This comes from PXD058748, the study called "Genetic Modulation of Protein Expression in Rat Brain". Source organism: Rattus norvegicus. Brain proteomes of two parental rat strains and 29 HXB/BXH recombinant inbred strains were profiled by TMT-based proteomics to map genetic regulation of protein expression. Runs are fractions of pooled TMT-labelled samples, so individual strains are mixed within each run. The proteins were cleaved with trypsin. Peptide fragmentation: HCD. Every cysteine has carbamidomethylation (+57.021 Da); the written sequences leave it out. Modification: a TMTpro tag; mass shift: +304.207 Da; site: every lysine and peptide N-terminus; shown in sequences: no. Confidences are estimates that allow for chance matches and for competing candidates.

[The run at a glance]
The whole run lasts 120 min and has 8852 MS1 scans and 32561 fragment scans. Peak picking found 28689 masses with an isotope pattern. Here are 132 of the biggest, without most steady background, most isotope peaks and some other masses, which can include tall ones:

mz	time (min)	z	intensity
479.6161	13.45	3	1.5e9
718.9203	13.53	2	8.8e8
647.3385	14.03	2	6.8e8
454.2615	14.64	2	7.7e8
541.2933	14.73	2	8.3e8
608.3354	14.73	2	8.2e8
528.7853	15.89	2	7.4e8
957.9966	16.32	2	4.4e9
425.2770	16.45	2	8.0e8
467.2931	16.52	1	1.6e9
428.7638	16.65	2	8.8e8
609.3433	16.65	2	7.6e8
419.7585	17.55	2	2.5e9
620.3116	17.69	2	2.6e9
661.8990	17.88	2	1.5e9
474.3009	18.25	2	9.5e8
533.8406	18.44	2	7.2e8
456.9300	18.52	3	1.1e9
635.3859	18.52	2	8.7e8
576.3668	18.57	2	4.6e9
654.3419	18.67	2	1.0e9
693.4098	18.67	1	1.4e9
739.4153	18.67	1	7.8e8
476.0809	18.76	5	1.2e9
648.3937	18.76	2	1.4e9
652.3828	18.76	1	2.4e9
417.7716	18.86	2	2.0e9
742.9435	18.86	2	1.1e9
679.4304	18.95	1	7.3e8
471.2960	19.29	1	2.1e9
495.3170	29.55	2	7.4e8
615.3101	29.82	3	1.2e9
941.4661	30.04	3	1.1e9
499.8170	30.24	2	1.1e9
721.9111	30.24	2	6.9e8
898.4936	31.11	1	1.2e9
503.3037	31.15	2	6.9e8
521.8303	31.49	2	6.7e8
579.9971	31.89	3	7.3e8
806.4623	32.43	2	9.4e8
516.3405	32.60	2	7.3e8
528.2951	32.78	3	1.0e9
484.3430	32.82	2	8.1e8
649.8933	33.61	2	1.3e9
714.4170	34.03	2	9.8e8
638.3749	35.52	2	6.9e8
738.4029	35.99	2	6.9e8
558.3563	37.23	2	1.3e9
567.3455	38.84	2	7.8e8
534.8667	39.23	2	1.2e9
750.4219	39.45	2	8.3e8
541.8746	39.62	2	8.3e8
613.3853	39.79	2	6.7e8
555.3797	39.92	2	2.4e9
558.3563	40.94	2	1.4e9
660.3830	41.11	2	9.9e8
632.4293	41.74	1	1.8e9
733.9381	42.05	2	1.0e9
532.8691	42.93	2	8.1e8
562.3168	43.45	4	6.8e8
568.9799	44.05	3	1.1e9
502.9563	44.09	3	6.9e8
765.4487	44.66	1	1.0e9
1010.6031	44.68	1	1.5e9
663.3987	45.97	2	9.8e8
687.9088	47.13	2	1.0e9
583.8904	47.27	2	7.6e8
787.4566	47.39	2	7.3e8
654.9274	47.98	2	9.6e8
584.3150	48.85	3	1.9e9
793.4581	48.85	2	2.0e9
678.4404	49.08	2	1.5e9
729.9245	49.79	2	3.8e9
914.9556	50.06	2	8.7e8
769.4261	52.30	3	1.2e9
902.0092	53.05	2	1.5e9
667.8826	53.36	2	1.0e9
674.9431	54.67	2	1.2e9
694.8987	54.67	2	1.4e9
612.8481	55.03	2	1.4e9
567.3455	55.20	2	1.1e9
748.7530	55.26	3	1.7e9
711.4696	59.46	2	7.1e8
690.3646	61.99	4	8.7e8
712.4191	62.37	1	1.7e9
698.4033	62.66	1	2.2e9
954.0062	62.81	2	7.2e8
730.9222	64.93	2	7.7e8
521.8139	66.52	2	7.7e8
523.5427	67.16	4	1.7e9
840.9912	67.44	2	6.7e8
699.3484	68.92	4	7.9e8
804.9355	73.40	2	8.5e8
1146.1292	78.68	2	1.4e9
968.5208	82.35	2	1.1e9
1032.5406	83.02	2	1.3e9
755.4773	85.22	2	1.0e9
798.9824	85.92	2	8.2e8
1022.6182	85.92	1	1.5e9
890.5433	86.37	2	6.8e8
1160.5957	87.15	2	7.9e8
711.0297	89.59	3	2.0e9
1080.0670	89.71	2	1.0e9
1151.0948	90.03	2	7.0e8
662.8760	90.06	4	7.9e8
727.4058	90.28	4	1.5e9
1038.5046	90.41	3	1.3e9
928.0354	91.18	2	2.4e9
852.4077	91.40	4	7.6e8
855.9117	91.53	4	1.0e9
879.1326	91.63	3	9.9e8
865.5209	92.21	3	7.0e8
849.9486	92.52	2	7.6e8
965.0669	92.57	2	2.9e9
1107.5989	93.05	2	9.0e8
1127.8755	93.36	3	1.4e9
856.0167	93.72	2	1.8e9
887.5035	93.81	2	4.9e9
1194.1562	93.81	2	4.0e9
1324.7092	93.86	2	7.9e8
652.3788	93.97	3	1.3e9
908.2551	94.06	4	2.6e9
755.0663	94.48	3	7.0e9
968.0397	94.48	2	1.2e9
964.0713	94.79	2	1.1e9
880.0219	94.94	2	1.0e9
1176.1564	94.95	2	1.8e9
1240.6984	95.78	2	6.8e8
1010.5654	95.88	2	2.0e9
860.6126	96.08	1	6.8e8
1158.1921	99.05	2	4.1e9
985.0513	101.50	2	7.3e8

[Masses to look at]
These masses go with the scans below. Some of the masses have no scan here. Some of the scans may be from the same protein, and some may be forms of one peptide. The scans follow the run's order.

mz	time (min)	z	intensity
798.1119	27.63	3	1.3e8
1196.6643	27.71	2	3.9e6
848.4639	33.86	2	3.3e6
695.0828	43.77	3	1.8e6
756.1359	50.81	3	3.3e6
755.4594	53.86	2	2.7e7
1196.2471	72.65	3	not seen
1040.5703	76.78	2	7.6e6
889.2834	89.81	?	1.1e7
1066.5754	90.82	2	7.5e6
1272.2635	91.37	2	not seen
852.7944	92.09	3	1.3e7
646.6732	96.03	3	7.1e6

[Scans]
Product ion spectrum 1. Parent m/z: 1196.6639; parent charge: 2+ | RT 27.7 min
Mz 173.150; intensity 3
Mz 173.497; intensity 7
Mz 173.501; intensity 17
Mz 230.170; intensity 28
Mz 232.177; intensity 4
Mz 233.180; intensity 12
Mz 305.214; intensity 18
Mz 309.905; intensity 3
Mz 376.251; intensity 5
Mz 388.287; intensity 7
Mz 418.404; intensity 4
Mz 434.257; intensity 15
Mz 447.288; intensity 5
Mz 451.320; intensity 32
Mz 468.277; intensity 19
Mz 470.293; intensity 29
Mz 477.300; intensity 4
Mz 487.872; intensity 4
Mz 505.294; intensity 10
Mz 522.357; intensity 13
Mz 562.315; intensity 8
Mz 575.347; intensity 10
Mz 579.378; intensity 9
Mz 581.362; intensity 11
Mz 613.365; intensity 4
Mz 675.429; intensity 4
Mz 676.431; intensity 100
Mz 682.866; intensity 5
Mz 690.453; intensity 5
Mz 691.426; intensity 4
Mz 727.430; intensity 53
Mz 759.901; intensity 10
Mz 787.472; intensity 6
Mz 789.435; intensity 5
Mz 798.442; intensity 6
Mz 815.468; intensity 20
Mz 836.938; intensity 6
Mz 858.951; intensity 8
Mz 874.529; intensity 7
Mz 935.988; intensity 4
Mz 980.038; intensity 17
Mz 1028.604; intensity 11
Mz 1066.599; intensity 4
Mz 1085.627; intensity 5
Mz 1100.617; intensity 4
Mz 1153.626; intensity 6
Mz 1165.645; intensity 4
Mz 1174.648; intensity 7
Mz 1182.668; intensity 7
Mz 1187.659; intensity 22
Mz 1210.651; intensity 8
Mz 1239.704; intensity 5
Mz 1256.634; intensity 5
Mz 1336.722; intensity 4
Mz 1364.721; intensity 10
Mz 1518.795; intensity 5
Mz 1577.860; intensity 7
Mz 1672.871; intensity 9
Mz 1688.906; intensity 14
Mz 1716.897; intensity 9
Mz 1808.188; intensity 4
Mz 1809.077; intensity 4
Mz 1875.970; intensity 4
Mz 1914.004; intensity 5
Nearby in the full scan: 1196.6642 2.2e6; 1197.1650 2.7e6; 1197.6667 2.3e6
Best candidate: EAGPRPPGSGPGPGPTPGAK
Estimated confidence: high, 99%
Alternative assignments: nothing close
Explained peaks: 676.431: y4 | 451.320: y1 | 1187.659: parent-H2O(2+) | 815.468: b5 | 305.214: whole tag | 980.038: y19(2+) | 434.257: b1 | 1688.906: a16 | 522.357: y2 | 1028.604: y8 | 1364.721: b12 | 505.294: b2 | 759.901: b14(2+) | 1716.897: b16 | 579.378: y3 | 1210.651: b10 | 562.315: b3 | 858.951: b16(2+) | 1577.860: y15 | 874.529: y6 | 798.442: b5-NH3 | 787.472: a5 | 1153.626: b9 | 789.435: y15(2+) | 1239.704: y11 | 1085.627: y9 | 682.866: b12(2+) | 1518.795: b14 | 1336.722: a12 | 1066.599: b8 | 1165.645: y10-NH3 | 935.988: b18(2+) | 477.300: a2

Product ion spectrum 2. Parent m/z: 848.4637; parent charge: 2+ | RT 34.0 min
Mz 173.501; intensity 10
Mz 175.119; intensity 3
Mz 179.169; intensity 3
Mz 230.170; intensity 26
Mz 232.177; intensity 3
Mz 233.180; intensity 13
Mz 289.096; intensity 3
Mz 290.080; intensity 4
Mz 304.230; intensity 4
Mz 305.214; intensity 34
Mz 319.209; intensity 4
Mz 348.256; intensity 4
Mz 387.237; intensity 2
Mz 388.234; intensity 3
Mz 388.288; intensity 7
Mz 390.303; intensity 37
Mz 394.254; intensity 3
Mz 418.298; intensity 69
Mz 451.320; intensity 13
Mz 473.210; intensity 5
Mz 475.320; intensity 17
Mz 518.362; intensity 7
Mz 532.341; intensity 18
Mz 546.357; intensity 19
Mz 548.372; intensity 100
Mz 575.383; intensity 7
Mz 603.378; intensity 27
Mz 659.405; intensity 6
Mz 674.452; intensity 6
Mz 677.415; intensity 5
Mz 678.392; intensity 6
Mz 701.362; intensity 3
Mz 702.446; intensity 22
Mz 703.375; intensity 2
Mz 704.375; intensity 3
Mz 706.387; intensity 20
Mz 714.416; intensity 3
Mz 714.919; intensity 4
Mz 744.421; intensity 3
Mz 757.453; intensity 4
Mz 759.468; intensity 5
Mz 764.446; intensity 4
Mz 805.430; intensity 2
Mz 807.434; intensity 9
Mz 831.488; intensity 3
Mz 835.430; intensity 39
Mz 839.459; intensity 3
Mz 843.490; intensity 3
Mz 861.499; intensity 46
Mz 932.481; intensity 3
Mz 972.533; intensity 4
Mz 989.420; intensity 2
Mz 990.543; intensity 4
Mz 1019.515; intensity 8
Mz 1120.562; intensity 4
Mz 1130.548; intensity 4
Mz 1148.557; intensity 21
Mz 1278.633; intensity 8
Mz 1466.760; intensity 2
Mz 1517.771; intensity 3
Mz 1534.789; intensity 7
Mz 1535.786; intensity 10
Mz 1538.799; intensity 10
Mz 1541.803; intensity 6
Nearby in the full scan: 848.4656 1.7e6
Best candidate: IGACEPSEPK
Estimated confidence: high, 99%
Alternative assignments: nothing close
Explained peaks: 548.372: y2 | 418.298: b1 | 861.499: y5 | 835.430: b5 | 390.303: a1 | 305.214: whole tag | 1148.557: b8 | 706.387: b4 | 546.357: b3 | 475.320: b2 | 451.320: y1 | 807.434: a5 | 1019.515: b7 | 1278.633: y9 | 518.362: a3 | 659.405: y3-H2O | 678.392: a4 | 677.415: y3 | 1130.548: b8-H2O | 990.543: y6 | 972.533: y6-H2O | 764.446: y4 | 1120.562: a8 | 290.080: CE internal | 289.096: GAC internal | 839.459: parent-H2O(2+) | 843.490: y5-H2O | 932.481: b6

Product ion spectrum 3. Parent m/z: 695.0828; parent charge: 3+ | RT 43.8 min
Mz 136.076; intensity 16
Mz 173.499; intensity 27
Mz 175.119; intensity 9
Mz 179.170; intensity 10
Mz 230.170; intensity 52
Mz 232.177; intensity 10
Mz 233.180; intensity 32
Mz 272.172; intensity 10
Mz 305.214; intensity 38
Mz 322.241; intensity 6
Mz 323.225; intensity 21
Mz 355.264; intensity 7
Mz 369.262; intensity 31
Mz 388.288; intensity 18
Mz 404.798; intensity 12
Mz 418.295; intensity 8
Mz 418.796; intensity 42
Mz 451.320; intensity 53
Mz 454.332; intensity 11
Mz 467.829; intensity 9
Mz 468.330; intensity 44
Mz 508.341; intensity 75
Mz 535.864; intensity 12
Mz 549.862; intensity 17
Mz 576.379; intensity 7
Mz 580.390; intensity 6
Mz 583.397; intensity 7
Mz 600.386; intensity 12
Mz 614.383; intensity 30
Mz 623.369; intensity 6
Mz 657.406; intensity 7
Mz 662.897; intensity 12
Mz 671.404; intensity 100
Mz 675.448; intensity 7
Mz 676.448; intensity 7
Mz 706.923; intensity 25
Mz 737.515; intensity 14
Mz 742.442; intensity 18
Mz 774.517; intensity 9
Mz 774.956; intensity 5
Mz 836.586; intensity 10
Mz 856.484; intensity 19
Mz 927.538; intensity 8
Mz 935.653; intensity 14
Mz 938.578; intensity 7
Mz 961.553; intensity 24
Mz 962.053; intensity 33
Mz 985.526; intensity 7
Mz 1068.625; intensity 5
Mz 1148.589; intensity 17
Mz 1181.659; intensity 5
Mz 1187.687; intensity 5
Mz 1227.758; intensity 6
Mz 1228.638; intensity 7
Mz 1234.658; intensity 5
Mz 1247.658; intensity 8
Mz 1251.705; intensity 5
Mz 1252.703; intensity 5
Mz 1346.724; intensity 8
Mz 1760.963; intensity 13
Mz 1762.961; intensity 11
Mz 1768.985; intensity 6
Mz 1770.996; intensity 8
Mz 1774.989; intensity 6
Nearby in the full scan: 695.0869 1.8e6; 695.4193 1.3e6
Best candidate: KVVYENAYGK
Estimated confidence: high, 99%
Alternative assignments: nothing close
Explained peaks: 671.404: y3 | 508.341: y2 | 451.320: y1 | 468.330: b3(2+) | 418.796: b2(2+) | 305.214: whole tag | 369.262: b1(2+) | 614.383: b5(2+) | 706.923: b7(2+) | 856.484: y5 | 742.442: y4 | 549.862: b4(2+) | 1148.589: y7 | 136.076: imm. Y | 935.653: b3 | 737.515: b1 | 662.897: b6-NH3(2+) | 836.586: b2 | 1247.658: y8 | 1346.724: y9 | 985.526: y6 | 1227.758: b5

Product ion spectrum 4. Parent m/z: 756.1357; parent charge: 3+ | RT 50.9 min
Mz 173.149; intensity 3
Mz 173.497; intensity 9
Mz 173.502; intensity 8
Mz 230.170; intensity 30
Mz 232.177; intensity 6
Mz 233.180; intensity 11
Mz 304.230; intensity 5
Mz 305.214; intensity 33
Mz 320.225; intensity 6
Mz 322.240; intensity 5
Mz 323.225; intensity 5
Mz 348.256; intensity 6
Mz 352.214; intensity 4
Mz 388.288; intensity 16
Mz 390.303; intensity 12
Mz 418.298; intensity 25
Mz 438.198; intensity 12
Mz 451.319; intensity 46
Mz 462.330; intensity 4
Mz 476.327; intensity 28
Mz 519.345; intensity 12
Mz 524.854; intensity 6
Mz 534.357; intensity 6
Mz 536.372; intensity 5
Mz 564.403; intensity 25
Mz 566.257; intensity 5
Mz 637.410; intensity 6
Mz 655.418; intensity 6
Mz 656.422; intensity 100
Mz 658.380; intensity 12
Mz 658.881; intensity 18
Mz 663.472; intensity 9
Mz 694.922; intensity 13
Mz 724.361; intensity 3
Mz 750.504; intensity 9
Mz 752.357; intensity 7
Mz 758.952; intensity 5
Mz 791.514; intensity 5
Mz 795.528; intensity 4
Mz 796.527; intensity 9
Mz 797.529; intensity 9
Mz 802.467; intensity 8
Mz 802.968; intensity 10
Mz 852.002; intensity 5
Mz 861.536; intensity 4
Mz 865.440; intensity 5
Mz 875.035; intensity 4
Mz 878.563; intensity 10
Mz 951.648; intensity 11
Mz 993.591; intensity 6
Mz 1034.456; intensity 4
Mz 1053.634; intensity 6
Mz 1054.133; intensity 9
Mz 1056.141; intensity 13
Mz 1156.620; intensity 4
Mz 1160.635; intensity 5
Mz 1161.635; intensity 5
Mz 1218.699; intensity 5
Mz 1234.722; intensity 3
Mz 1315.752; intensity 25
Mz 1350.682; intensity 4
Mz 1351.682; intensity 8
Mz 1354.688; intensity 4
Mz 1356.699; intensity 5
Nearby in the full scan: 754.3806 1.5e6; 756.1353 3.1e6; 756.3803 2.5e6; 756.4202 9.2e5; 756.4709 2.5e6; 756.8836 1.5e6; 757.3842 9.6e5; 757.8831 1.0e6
Best candidate: ITKPPQDQSVIK
Estimated confidence: high, 99%
Alternative assignments: nothing close
Explained peaks: 451.319: y1 | 305.214: whole tag | 476.327: b3(2+) | 418.298: b1 | 1315.752: y9 | 564.403: y2 | 658.881: y9(2+) isotope | 694.922: b7(2+) | 390.303: a1 | 658.380: y9(2+) | 519.345: b2 | 438.198: PPQD internal | 951.648: b3 | 878.563: y5 | 802.968: b9(2+) isotope | 750.504: y4 | 663.472: y3 | 802.467: b9(2+) | 637.410: b6(2+) | 524.854: b4(2+) | 993.591: y6 | 852.002: b10(2+) | 566.257: PPQDQ internal | 1218.699: y8 | 758.952: b8(2+) | 861.536: y5-NH3

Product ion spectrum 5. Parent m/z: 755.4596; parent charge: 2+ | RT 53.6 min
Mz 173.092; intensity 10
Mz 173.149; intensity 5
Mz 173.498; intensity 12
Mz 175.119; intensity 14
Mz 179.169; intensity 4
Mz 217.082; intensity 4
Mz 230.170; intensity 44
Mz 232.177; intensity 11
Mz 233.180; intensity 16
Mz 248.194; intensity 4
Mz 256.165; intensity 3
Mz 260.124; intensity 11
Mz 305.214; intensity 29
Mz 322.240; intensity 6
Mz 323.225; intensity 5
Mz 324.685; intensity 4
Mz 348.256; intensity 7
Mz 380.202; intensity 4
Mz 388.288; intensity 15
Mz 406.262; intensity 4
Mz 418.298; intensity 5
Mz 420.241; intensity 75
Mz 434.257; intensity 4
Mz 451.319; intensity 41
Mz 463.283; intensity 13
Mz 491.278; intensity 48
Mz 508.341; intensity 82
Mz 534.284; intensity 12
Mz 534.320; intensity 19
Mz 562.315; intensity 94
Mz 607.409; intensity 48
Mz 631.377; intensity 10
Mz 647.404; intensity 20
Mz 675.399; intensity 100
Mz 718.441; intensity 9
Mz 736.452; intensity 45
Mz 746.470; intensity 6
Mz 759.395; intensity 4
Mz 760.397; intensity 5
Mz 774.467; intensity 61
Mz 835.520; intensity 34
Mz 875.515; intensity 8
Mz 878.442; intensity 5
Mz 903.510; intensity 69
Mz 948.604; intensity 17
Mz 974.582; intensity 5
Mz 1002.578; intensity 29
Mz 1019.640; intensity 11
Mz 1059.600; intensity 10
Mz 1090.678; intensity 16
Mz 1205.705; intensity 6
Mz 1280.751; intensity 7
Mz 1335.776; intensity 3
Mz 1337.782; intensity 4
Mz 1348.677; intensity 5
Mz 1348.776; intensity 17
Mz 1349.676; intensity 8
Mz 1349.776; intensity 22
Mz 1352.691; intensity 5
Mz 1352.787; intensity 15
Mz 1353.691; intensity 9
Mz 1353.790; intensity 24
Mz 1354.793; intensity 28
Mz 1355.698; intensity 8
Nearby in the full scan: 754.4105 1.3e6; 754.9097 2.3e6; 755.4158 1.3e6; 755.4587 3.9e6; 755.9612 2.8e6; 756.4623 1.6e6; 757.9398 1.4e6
Best candidate: DAALVEVGK
Estimated confidence: high, 99%
Alternative assignments: nothing close
Explained peaks: 675.399: b4 | 562.315: b3 | 508.341: y2 | 420.241: b1 | 903.510: b6 | 774.467: b5 | 491.278: b2 | 607.409: y3 | 736.452: y4 | 451.319: y1 | 835.520: y5 | 305.214: whole tag | 1002.578: b7 | 647.404: a4 | 534.320: a3 | 948.604: y6 | 1090.678: y8 | 463.283: a2 | 1019.640: y7 | 1059.600: b8 | 718.441: y4-H2O | 875.515: a6 | 746.470: a5 | 974.582: a7 | 256.165: AAL internal

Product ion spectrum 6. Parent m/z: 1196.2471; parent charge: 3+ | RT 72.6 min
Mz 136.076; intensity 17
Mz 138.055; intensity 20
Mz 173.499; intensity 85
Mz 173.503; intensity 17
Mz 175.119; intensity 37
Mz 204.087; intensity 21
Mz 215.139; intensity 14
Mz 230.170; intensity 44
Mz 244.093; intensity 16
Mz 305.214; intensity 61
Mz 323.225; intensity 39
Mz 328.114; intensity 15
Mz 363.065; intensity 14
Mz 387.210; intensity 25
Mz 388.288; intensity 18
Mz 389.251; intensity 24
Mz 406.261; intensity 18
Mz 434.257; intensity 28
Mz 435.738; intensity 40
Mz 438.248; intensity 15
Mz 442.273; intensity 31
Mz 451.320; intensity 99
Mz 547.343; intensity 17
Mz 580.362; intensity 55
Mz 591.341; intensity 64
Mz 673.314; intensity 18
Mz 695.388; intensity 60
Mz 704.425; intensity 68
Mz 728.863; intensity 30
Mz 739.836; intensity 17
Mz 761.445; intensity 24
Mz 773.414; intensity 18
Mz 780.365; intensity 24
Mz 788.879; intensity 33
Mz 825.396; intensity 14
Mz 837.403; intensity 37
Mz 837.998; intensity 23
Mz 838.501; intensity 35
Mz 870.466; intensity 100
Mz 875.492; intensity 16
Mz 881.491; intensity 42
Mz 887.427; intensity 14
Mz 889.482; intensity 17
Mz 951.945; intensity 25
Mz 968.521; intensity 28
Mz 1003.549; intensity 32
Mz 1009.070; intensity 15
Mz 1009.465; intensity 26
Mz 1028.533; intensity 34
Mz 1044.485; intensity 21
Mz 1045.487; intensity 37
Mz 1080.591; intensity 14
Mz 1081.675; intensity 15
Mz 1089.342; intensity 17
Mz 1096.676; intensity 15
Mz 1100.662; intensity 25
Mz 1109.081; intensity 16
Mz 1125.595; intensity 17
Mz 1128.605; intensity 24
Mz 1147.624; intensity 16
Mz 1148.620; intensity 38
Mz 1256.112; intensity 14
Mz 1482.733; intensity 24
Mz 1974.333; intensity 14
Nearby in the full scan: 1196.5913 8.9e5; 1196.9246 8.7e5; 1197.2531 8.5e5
Best candidate: SQALGNQNSENEALLEGDDDTLSSVDEK
Estimated confidence: fairly high, 90%
Alternative assignments: nothing close
Explained peaks: 451.320: y1 | 704.425: b4 | 591.341: b3 | 305.214: whole tag | 695.388: y3 | 580.362: y2 | 881.491: y5 | 1003.549: b7 | 968.521: y6 | 761.445: b5 | 875.492: b6

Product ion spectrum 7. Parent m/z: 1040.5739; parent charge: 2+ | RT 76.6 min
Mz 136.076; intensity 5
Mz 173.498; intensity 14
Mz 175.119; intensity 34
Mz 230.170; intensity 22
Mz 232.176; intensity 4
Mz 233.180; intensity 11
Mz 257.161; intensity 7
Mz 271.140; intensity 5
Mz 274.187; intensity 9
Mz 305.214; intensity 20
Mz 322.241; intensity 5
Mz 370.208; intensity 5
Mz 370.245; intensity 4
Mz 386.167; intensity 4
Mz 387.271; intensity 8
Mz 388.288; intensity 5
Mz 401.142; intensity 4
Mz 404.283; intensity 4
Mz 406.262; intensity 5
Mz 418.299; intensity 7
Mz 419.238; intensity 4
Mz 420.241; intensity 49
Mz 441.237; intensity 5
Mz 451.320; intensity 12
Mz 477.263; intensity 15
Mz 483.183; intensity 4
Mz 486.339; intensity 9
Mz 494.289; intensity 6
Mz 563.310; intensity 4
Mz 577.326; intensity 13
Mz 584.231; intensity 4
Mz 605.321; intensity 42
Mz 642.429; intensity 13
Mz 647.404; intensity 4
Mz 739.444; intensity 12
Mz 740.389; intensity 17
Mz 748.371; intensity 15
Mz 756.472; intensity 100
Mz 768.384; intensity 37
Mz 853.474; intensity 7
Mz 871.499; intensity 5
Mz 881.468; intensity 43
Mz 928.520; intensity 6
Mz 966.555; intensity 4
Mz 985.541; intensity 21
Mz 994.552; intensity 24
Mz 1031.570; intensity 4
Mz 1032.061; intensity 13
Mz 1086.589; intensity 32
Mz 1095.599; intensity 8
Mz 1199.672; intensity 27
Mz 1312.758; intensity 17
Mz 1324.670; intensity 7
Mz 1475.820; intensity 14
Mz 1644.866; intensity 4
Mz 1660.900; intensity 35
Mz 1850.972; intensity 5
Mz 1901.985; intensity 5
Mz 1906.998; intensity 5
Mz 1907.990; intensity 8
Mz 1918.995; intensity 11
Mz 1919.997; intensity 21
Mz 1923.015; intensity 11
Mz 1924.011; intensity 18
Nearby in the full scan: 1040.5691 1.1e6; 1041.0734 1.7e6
Best candidate: DGQYLLTGGDNGVVIVR
Estimated confidence: high, 99%
Alternative assignments: nothing close
Explained peaks: 756.472: y7 | 420.241: b1 | 881.468: b5 | 605.321: b3 | 768.384: b4 | 1660.900: y16 | 175.119: y1 | 1086.589: y11 | 1199.672: y12 | 994.552: b6 | 985.541: y10 | 305.214: whole tag | 740.389: a4 | 1312.758: y13 | 477.263: b2 | 1475.820: y14 | 1032.061: parent-NH3(2+) | 577.326: a3 | 642.429: y6 | 739.444: y7-NH3 | 274.187: y2 | 486.339: y4 | 1095.599: b7 | 387.271: y3 | 1324.670: b10 | 257.161: y2-NH3 | 853.474: a5 | 928.520: y9 | 370.208: NGVV internal | 271.140: NGV internal | 136.076: imm. Y | 871.499: y8 | 370.245: y3-NH3 | 1031.570: parent-H2O(2+) | 966.555: a6 | 386.167: DNGV internal

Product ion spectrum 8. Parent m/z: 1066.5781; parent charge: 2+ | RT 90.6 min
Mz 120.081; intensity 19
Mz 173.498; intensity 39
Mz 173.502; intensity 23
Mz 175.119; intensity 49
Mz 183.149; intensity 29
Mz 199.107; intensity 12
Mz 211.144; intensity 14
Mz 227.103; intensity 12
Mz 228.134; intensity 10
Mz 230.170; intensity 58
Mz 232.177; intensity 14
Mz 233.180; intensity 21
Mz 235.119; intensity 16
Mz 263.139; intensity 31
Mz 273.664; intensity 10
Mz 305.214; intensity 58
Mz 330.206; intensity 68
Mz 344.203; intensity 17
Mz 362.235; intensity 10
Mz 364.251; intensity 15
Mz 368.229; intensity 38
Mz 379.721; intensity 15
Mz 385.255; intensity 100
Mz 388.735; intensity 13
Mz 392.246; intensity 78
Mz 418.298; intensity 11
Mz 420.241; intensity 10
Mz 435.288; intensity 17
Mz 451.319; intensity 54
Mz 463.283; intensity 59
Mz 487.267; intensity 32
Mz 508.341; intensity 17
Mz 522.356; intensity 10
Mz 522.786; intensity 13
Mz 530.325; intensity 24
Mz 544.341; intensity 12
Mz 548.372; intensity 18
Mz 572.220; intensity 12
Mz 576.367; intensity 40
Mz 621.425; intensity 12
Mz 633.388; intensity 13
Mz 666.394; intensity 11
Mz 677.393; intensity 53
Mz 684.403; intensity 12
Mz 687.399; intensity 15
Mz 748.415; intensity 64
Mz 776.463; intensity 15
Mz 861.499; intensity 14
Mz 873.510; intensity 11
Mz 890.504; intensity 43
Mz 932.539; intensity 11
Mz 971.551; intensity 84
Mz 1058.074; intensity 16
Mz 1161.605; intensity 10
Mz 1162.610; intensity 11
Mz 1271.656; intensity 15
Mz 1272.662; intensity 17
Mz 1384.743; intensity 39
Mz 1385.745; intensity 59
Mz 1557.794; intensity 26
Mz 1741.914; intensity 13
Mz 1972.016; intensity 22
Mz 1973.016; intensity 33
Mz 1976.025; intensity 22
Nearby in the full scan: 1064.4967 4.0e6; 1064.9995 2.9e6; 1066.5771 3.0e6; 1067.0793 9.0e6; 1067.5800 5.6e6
Best candidate: SALGDLANDSSLGLEPLR
Estimated confidence: high, 99%
Alternative assignments: nothing close
Explained peaks: 385.255: y3 | 971.551: y9 | 392.246: b1 | 748.415: b5 | 1385.745: y13 isotope | 463.283: b2 | 305.214: whole tag | 175.119: y1 | 576.367: b3 | 1384.743: y13 | 368.229: y3-NH3 | 183.149: PL-CO internal | 548.372: a3 | 1272.662: y12 isotope | 435.288: a2 | 1058.074: parent-NH3(2+) | 1271.656: y12 | 364.251: a1 | 861.499: b6 | 211.144: PL internal | 633.388: b4 | 684.403: y6 | 227.103: EP internal | 199.107: EP-CO internal | 666.394: y6-H2O | 1162.610: b9 isotope | 932.539: b7 | 1161.605: b9

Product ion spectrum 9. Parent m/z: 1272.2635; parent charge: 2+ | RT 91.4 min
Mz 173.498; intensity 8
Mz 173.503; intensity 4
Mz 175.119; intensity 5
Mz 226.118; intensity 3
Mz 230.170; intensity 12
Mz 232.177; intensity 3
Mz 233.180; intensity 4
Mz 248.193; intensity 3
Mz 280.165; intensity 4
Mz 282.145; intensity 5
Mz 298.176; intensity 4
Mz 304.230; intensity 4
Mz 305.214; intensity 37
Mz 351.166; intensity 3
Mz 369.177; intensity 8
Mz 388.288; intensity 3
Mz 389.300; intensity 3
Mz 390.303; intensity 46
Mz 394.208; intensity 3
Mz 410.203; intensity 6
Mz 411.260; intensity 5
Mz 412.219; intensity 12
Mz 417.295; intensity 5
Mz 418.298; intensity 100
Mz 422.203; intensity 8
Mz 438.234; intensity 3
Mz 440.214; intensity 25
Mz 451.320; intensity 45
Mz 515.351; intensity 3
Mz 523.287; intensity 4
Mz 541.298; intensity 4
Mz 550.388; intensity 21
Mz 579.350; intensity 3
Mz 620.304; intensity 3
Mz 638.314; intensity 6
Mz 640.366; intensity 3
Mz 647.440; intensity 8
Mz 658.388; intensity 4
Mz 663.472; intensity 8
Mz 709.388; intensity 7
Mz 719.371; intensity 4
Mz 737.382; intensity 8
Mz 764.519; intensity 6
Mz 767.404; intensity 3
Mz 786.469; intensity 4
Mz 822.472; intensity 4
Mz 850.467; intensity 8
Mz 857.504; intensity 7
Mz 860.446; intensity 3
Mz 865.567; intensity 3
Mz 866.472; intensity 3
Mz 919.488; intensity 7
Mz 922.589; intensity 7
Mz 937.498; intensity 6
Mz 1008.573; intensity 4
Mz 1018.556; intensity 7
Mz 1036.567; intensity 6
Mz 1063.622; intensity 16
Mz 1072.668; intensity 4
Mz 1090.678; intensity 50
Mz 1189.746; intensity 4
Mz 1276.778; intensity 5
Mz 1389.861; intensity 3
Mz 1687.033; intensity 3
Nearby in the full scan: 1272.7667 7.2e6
Best candidate: IPPSSAPTVLSVPAGTTIVK
Estimated confidence: high, 99%
Alternative assignments: nothing close
Explained peaks: 418.298: b1 | 1090.678: y8 | 390.303: a1 | 451.320: y1 | 305.214: whole tag | 440.214: PPSSA internal | 550.388: y2 | 1063.622: y19(2+) | 369.177: PPSS internal | 663.472: y3 | 857.504: b6 | 922.589: y6 | 764.519: y4 | 282.145: PPS internal | 1276.778: y10 | 411.260: PTVL internal | 298.176: PTV internal | 786.469: b5 | 1072.668: y8-H2O | 280.165: PTV-H2O internal | 541.298: PAGTTI internal | 1189.746: y9 | 226.118: PAG internal | 1389.861: y11 | 515.351: b2 | 1687.033: y14 | 865.567: y5

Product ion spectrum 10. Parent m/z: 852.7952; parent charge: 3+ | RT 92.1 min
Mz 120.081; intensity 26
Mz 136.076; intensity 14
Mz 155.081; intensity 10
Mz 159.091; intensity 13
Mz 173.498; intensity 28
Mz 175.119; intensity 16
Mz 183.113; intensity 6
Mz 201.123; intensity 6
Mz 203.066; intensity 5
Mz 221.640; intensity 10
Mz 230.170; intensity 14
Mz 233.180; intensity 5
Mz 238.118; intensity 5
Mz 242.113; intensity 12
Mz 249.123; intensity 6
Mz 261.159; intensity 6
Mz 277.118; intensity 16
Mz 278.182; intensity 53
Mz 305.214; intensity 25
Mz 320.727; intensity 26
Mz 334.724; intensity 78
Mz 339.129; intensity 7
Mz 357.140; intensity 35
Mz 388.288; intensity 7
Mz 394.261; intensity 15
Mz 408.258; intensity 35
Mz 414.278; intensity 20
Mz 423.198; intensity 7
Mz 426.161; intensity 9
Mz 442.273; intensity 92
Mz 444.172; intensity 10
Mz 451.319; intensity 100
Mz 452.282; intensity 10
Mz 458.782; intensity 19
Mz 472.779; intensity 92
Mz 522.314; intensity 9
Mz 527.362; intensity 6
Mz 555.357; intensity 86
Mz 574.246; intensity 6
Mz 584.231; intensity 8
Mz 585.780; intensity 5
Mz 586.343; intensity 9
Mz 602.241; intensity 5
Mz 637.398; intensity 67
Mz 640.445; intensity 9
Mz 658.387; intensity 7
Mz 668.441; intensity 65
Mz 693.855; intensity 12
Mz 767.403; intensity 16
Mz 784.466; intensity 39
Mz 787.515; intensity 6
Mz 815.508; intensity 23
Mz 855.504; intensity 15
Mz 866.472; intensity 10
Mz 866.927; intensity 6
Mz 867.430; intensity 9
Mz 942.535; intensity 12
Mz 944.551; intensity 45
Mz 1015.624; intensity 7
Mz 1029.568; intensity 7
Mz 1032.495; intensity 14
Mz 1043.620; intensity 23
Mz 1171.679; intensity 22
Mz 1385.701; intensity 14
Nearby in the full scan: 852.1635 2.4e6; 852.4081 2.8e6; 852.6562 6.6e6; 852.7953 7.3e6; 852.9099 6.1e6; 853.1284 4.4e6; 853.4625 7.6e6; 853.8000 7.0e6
Best candidate: HLLFEVQPGSDSSAFWK
Estimated confidence: high, 99%
Alternative assignments: nothing close
Explained peaks: 451.319: y1 | 472.779: b5(2+) | 442.273: b1 | 555.357: b2 | 334.724: b3(2+) | 637.398: y2 | 668.441: b3 | 278.182: b2(2+) | 944.551: b5 | 784.466: y3 | 408.258: b4(2+) | 357.140: PGSD internal | 120.081: imm. F | 305.214: whole tag | 1043.620: b6 | 815.508: b4 | 1171.679: b7 | 414.278: a1 | 277.118: FE internal | 855.504: y4 | 1385.701: y10 | 159.091: imm. W | 242.113: PGS internal | 942.535: y5 | 155.081: PG internal | 221.640: b1(2+) | 444.172: PGSDS internal | 522.314: b6(2+) | 640.445: a3 | 586.343: b7(2+) | 1029.568: y6 | 1015.624: a6 | 527.362: a2 | 787.515: a4 | 261.159: LF internal | 249.123: FE-CO internal | 203.066: SD internal

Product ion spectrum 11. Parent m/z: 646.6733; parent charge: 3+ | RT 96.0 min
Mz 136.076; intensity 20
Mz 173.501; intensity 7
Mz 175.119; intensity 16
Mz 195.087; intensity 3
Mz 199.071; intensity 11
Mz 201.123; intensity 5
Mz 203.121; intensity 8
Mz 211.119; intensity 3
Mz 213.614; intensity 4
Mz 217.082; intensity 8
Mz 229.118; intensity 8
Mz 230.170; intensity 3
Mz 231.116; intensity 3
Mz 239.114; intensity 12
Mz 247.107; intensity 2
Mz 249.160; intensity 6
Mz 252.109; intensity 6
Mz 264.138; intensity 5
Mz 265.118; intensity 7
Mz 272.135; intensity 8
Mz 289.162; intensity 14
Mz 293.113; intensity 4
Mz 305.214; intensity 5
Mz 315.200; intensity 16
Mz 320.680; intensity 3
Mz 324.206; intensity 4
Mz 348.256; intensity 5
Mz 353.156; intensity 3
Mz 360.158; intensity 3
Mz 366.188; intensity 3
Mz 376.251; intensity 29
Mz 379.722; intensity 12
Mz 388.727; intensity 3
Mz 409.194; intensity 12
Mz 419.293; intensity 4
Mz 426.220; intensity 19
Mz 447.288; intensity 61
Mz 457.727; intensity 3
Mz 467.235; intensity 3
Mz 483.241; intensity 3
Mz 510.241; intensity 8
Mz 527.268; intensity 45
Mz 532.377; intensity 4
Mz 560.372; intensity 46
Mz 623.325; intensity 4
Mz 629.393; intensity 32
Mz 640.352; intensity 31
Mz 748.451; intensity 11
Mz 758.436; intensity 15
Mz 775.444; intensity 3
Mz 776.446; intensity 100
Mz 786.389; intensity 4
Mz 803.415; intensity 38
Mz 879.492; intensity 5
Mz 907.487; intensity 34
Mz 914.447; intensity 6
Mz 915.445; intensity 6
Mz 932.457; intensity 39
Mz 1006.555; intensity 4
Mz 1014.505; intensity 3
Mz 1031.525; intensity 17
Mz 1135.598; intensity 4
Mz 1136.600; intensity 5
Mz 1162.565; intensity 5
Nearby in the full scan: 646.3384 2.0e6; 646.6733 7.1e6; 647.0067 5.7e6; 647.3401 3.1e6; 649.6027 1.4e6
Best candidate: AALSEMVEYITHNR
Estimated confidence: high, 99%
Alternative assignments: nothing close
Explained peaks: 776.446: b5 | 447.288: b2 | 560.372: b3 | 527.268: y4 | 932.457: y7 | 803.415: y6 | 907.487: b6 | 629.393: b4-H2O | 640.352: y5 | 376.251: b1 | 136.076: imm. Y | 426.220: y3 | 1031.525: y8 | 175.119: y1 | 758.436: b5-H2O | 289.162: y2 | 409.194: y3-NH3 | 239.114: TH internal | 199.071: SE-H2O internal | 748.451: a5 | 217.082: SE internal | 272.135: y2-NH3 | 510.241: y4-NH3 | 203.121: MV-CO internal | 229.118: VE internal | 265.118: EY-CO internal | 252.109: HN internal | 915.445: y7-H2O isotope | 914.447: y7-H2O | 201.123: LS internal | 1162.565: y9 | 264.138: y4(2+) | 1136.600: b8 isotope | 305.214: whole tag | 348.256: a1 | 879.492: a6 | 213.614: y3(2+) | 786.389: y6-NH3 | 293.113: EY internal | 1135.598: b8 | 532.377: a3 | 623.325: y5-NH3 | 1006.555: b7 | 419.293: a2 | 231.116: MV internal | 320.680: y5(2+) | 353.156: THN internal | 360.158: EMV internal | 457.727: y7-H2O(2+) | 211.119: TH-CO internal | 1014.505: y8-NH3

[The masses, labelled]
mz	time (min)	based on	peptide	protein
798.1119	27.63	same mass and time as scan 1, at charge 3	EAGPRPPGSGPGPGPTPGAK	Bsn
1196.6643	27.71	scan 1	EAGPRPPGSGPGPGPTPGAK	Bsn
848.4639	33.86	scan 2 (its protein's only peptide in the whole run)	IGACEPSEPK	Dhx29 (rests on one peptide)
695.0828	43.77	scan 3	KVVYENAYGK	Txnrd1
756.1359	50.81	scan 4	ITKPPQDQSVIK	Sdk2
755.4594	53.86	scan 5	DAALVEVGK	Sdk2
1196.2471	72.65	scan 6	SQALGNQNSENEALLEGDDDTLSSVDEK	Lrba
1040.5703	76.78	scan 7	DGQYLLTGGDNGVVIVR	Lrba
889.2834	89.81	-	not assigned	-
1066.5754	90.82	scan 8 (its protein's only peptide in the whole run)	SALGDLANDSSLGLEPLR	Rnf130 (rests on one peptide)
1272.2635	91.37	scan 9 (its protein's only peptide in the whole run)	IPPSSAPTVLSVPAGTTIVK	Hcfc1 (rests on one peptide)
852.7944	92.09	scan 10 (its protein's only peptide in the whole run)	HLLFEVQPGSDSSAFWK	Rnf141 (rests on one peptide)
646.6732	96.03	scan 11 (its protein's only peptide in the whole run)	AALSEMVEYITHNR	Ppp2r5c (rests on one peptide)

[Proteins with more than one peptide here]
- Scans 4 and 5: 2 peptides of Sidekick cell adhesion molecule 2 (Sdk2, A0A0G2K999). These scans cover residues 348-356 and 501-512 of its 2175 residues.
- Scans 6 and 7: 2 peptides of Lipopolysaccharide-responsive and beige-like anchor protein (Lrba, A0A0G2JYR4). These scans cover residues 2057-2084 and 2810-2826 of its 2883 residues.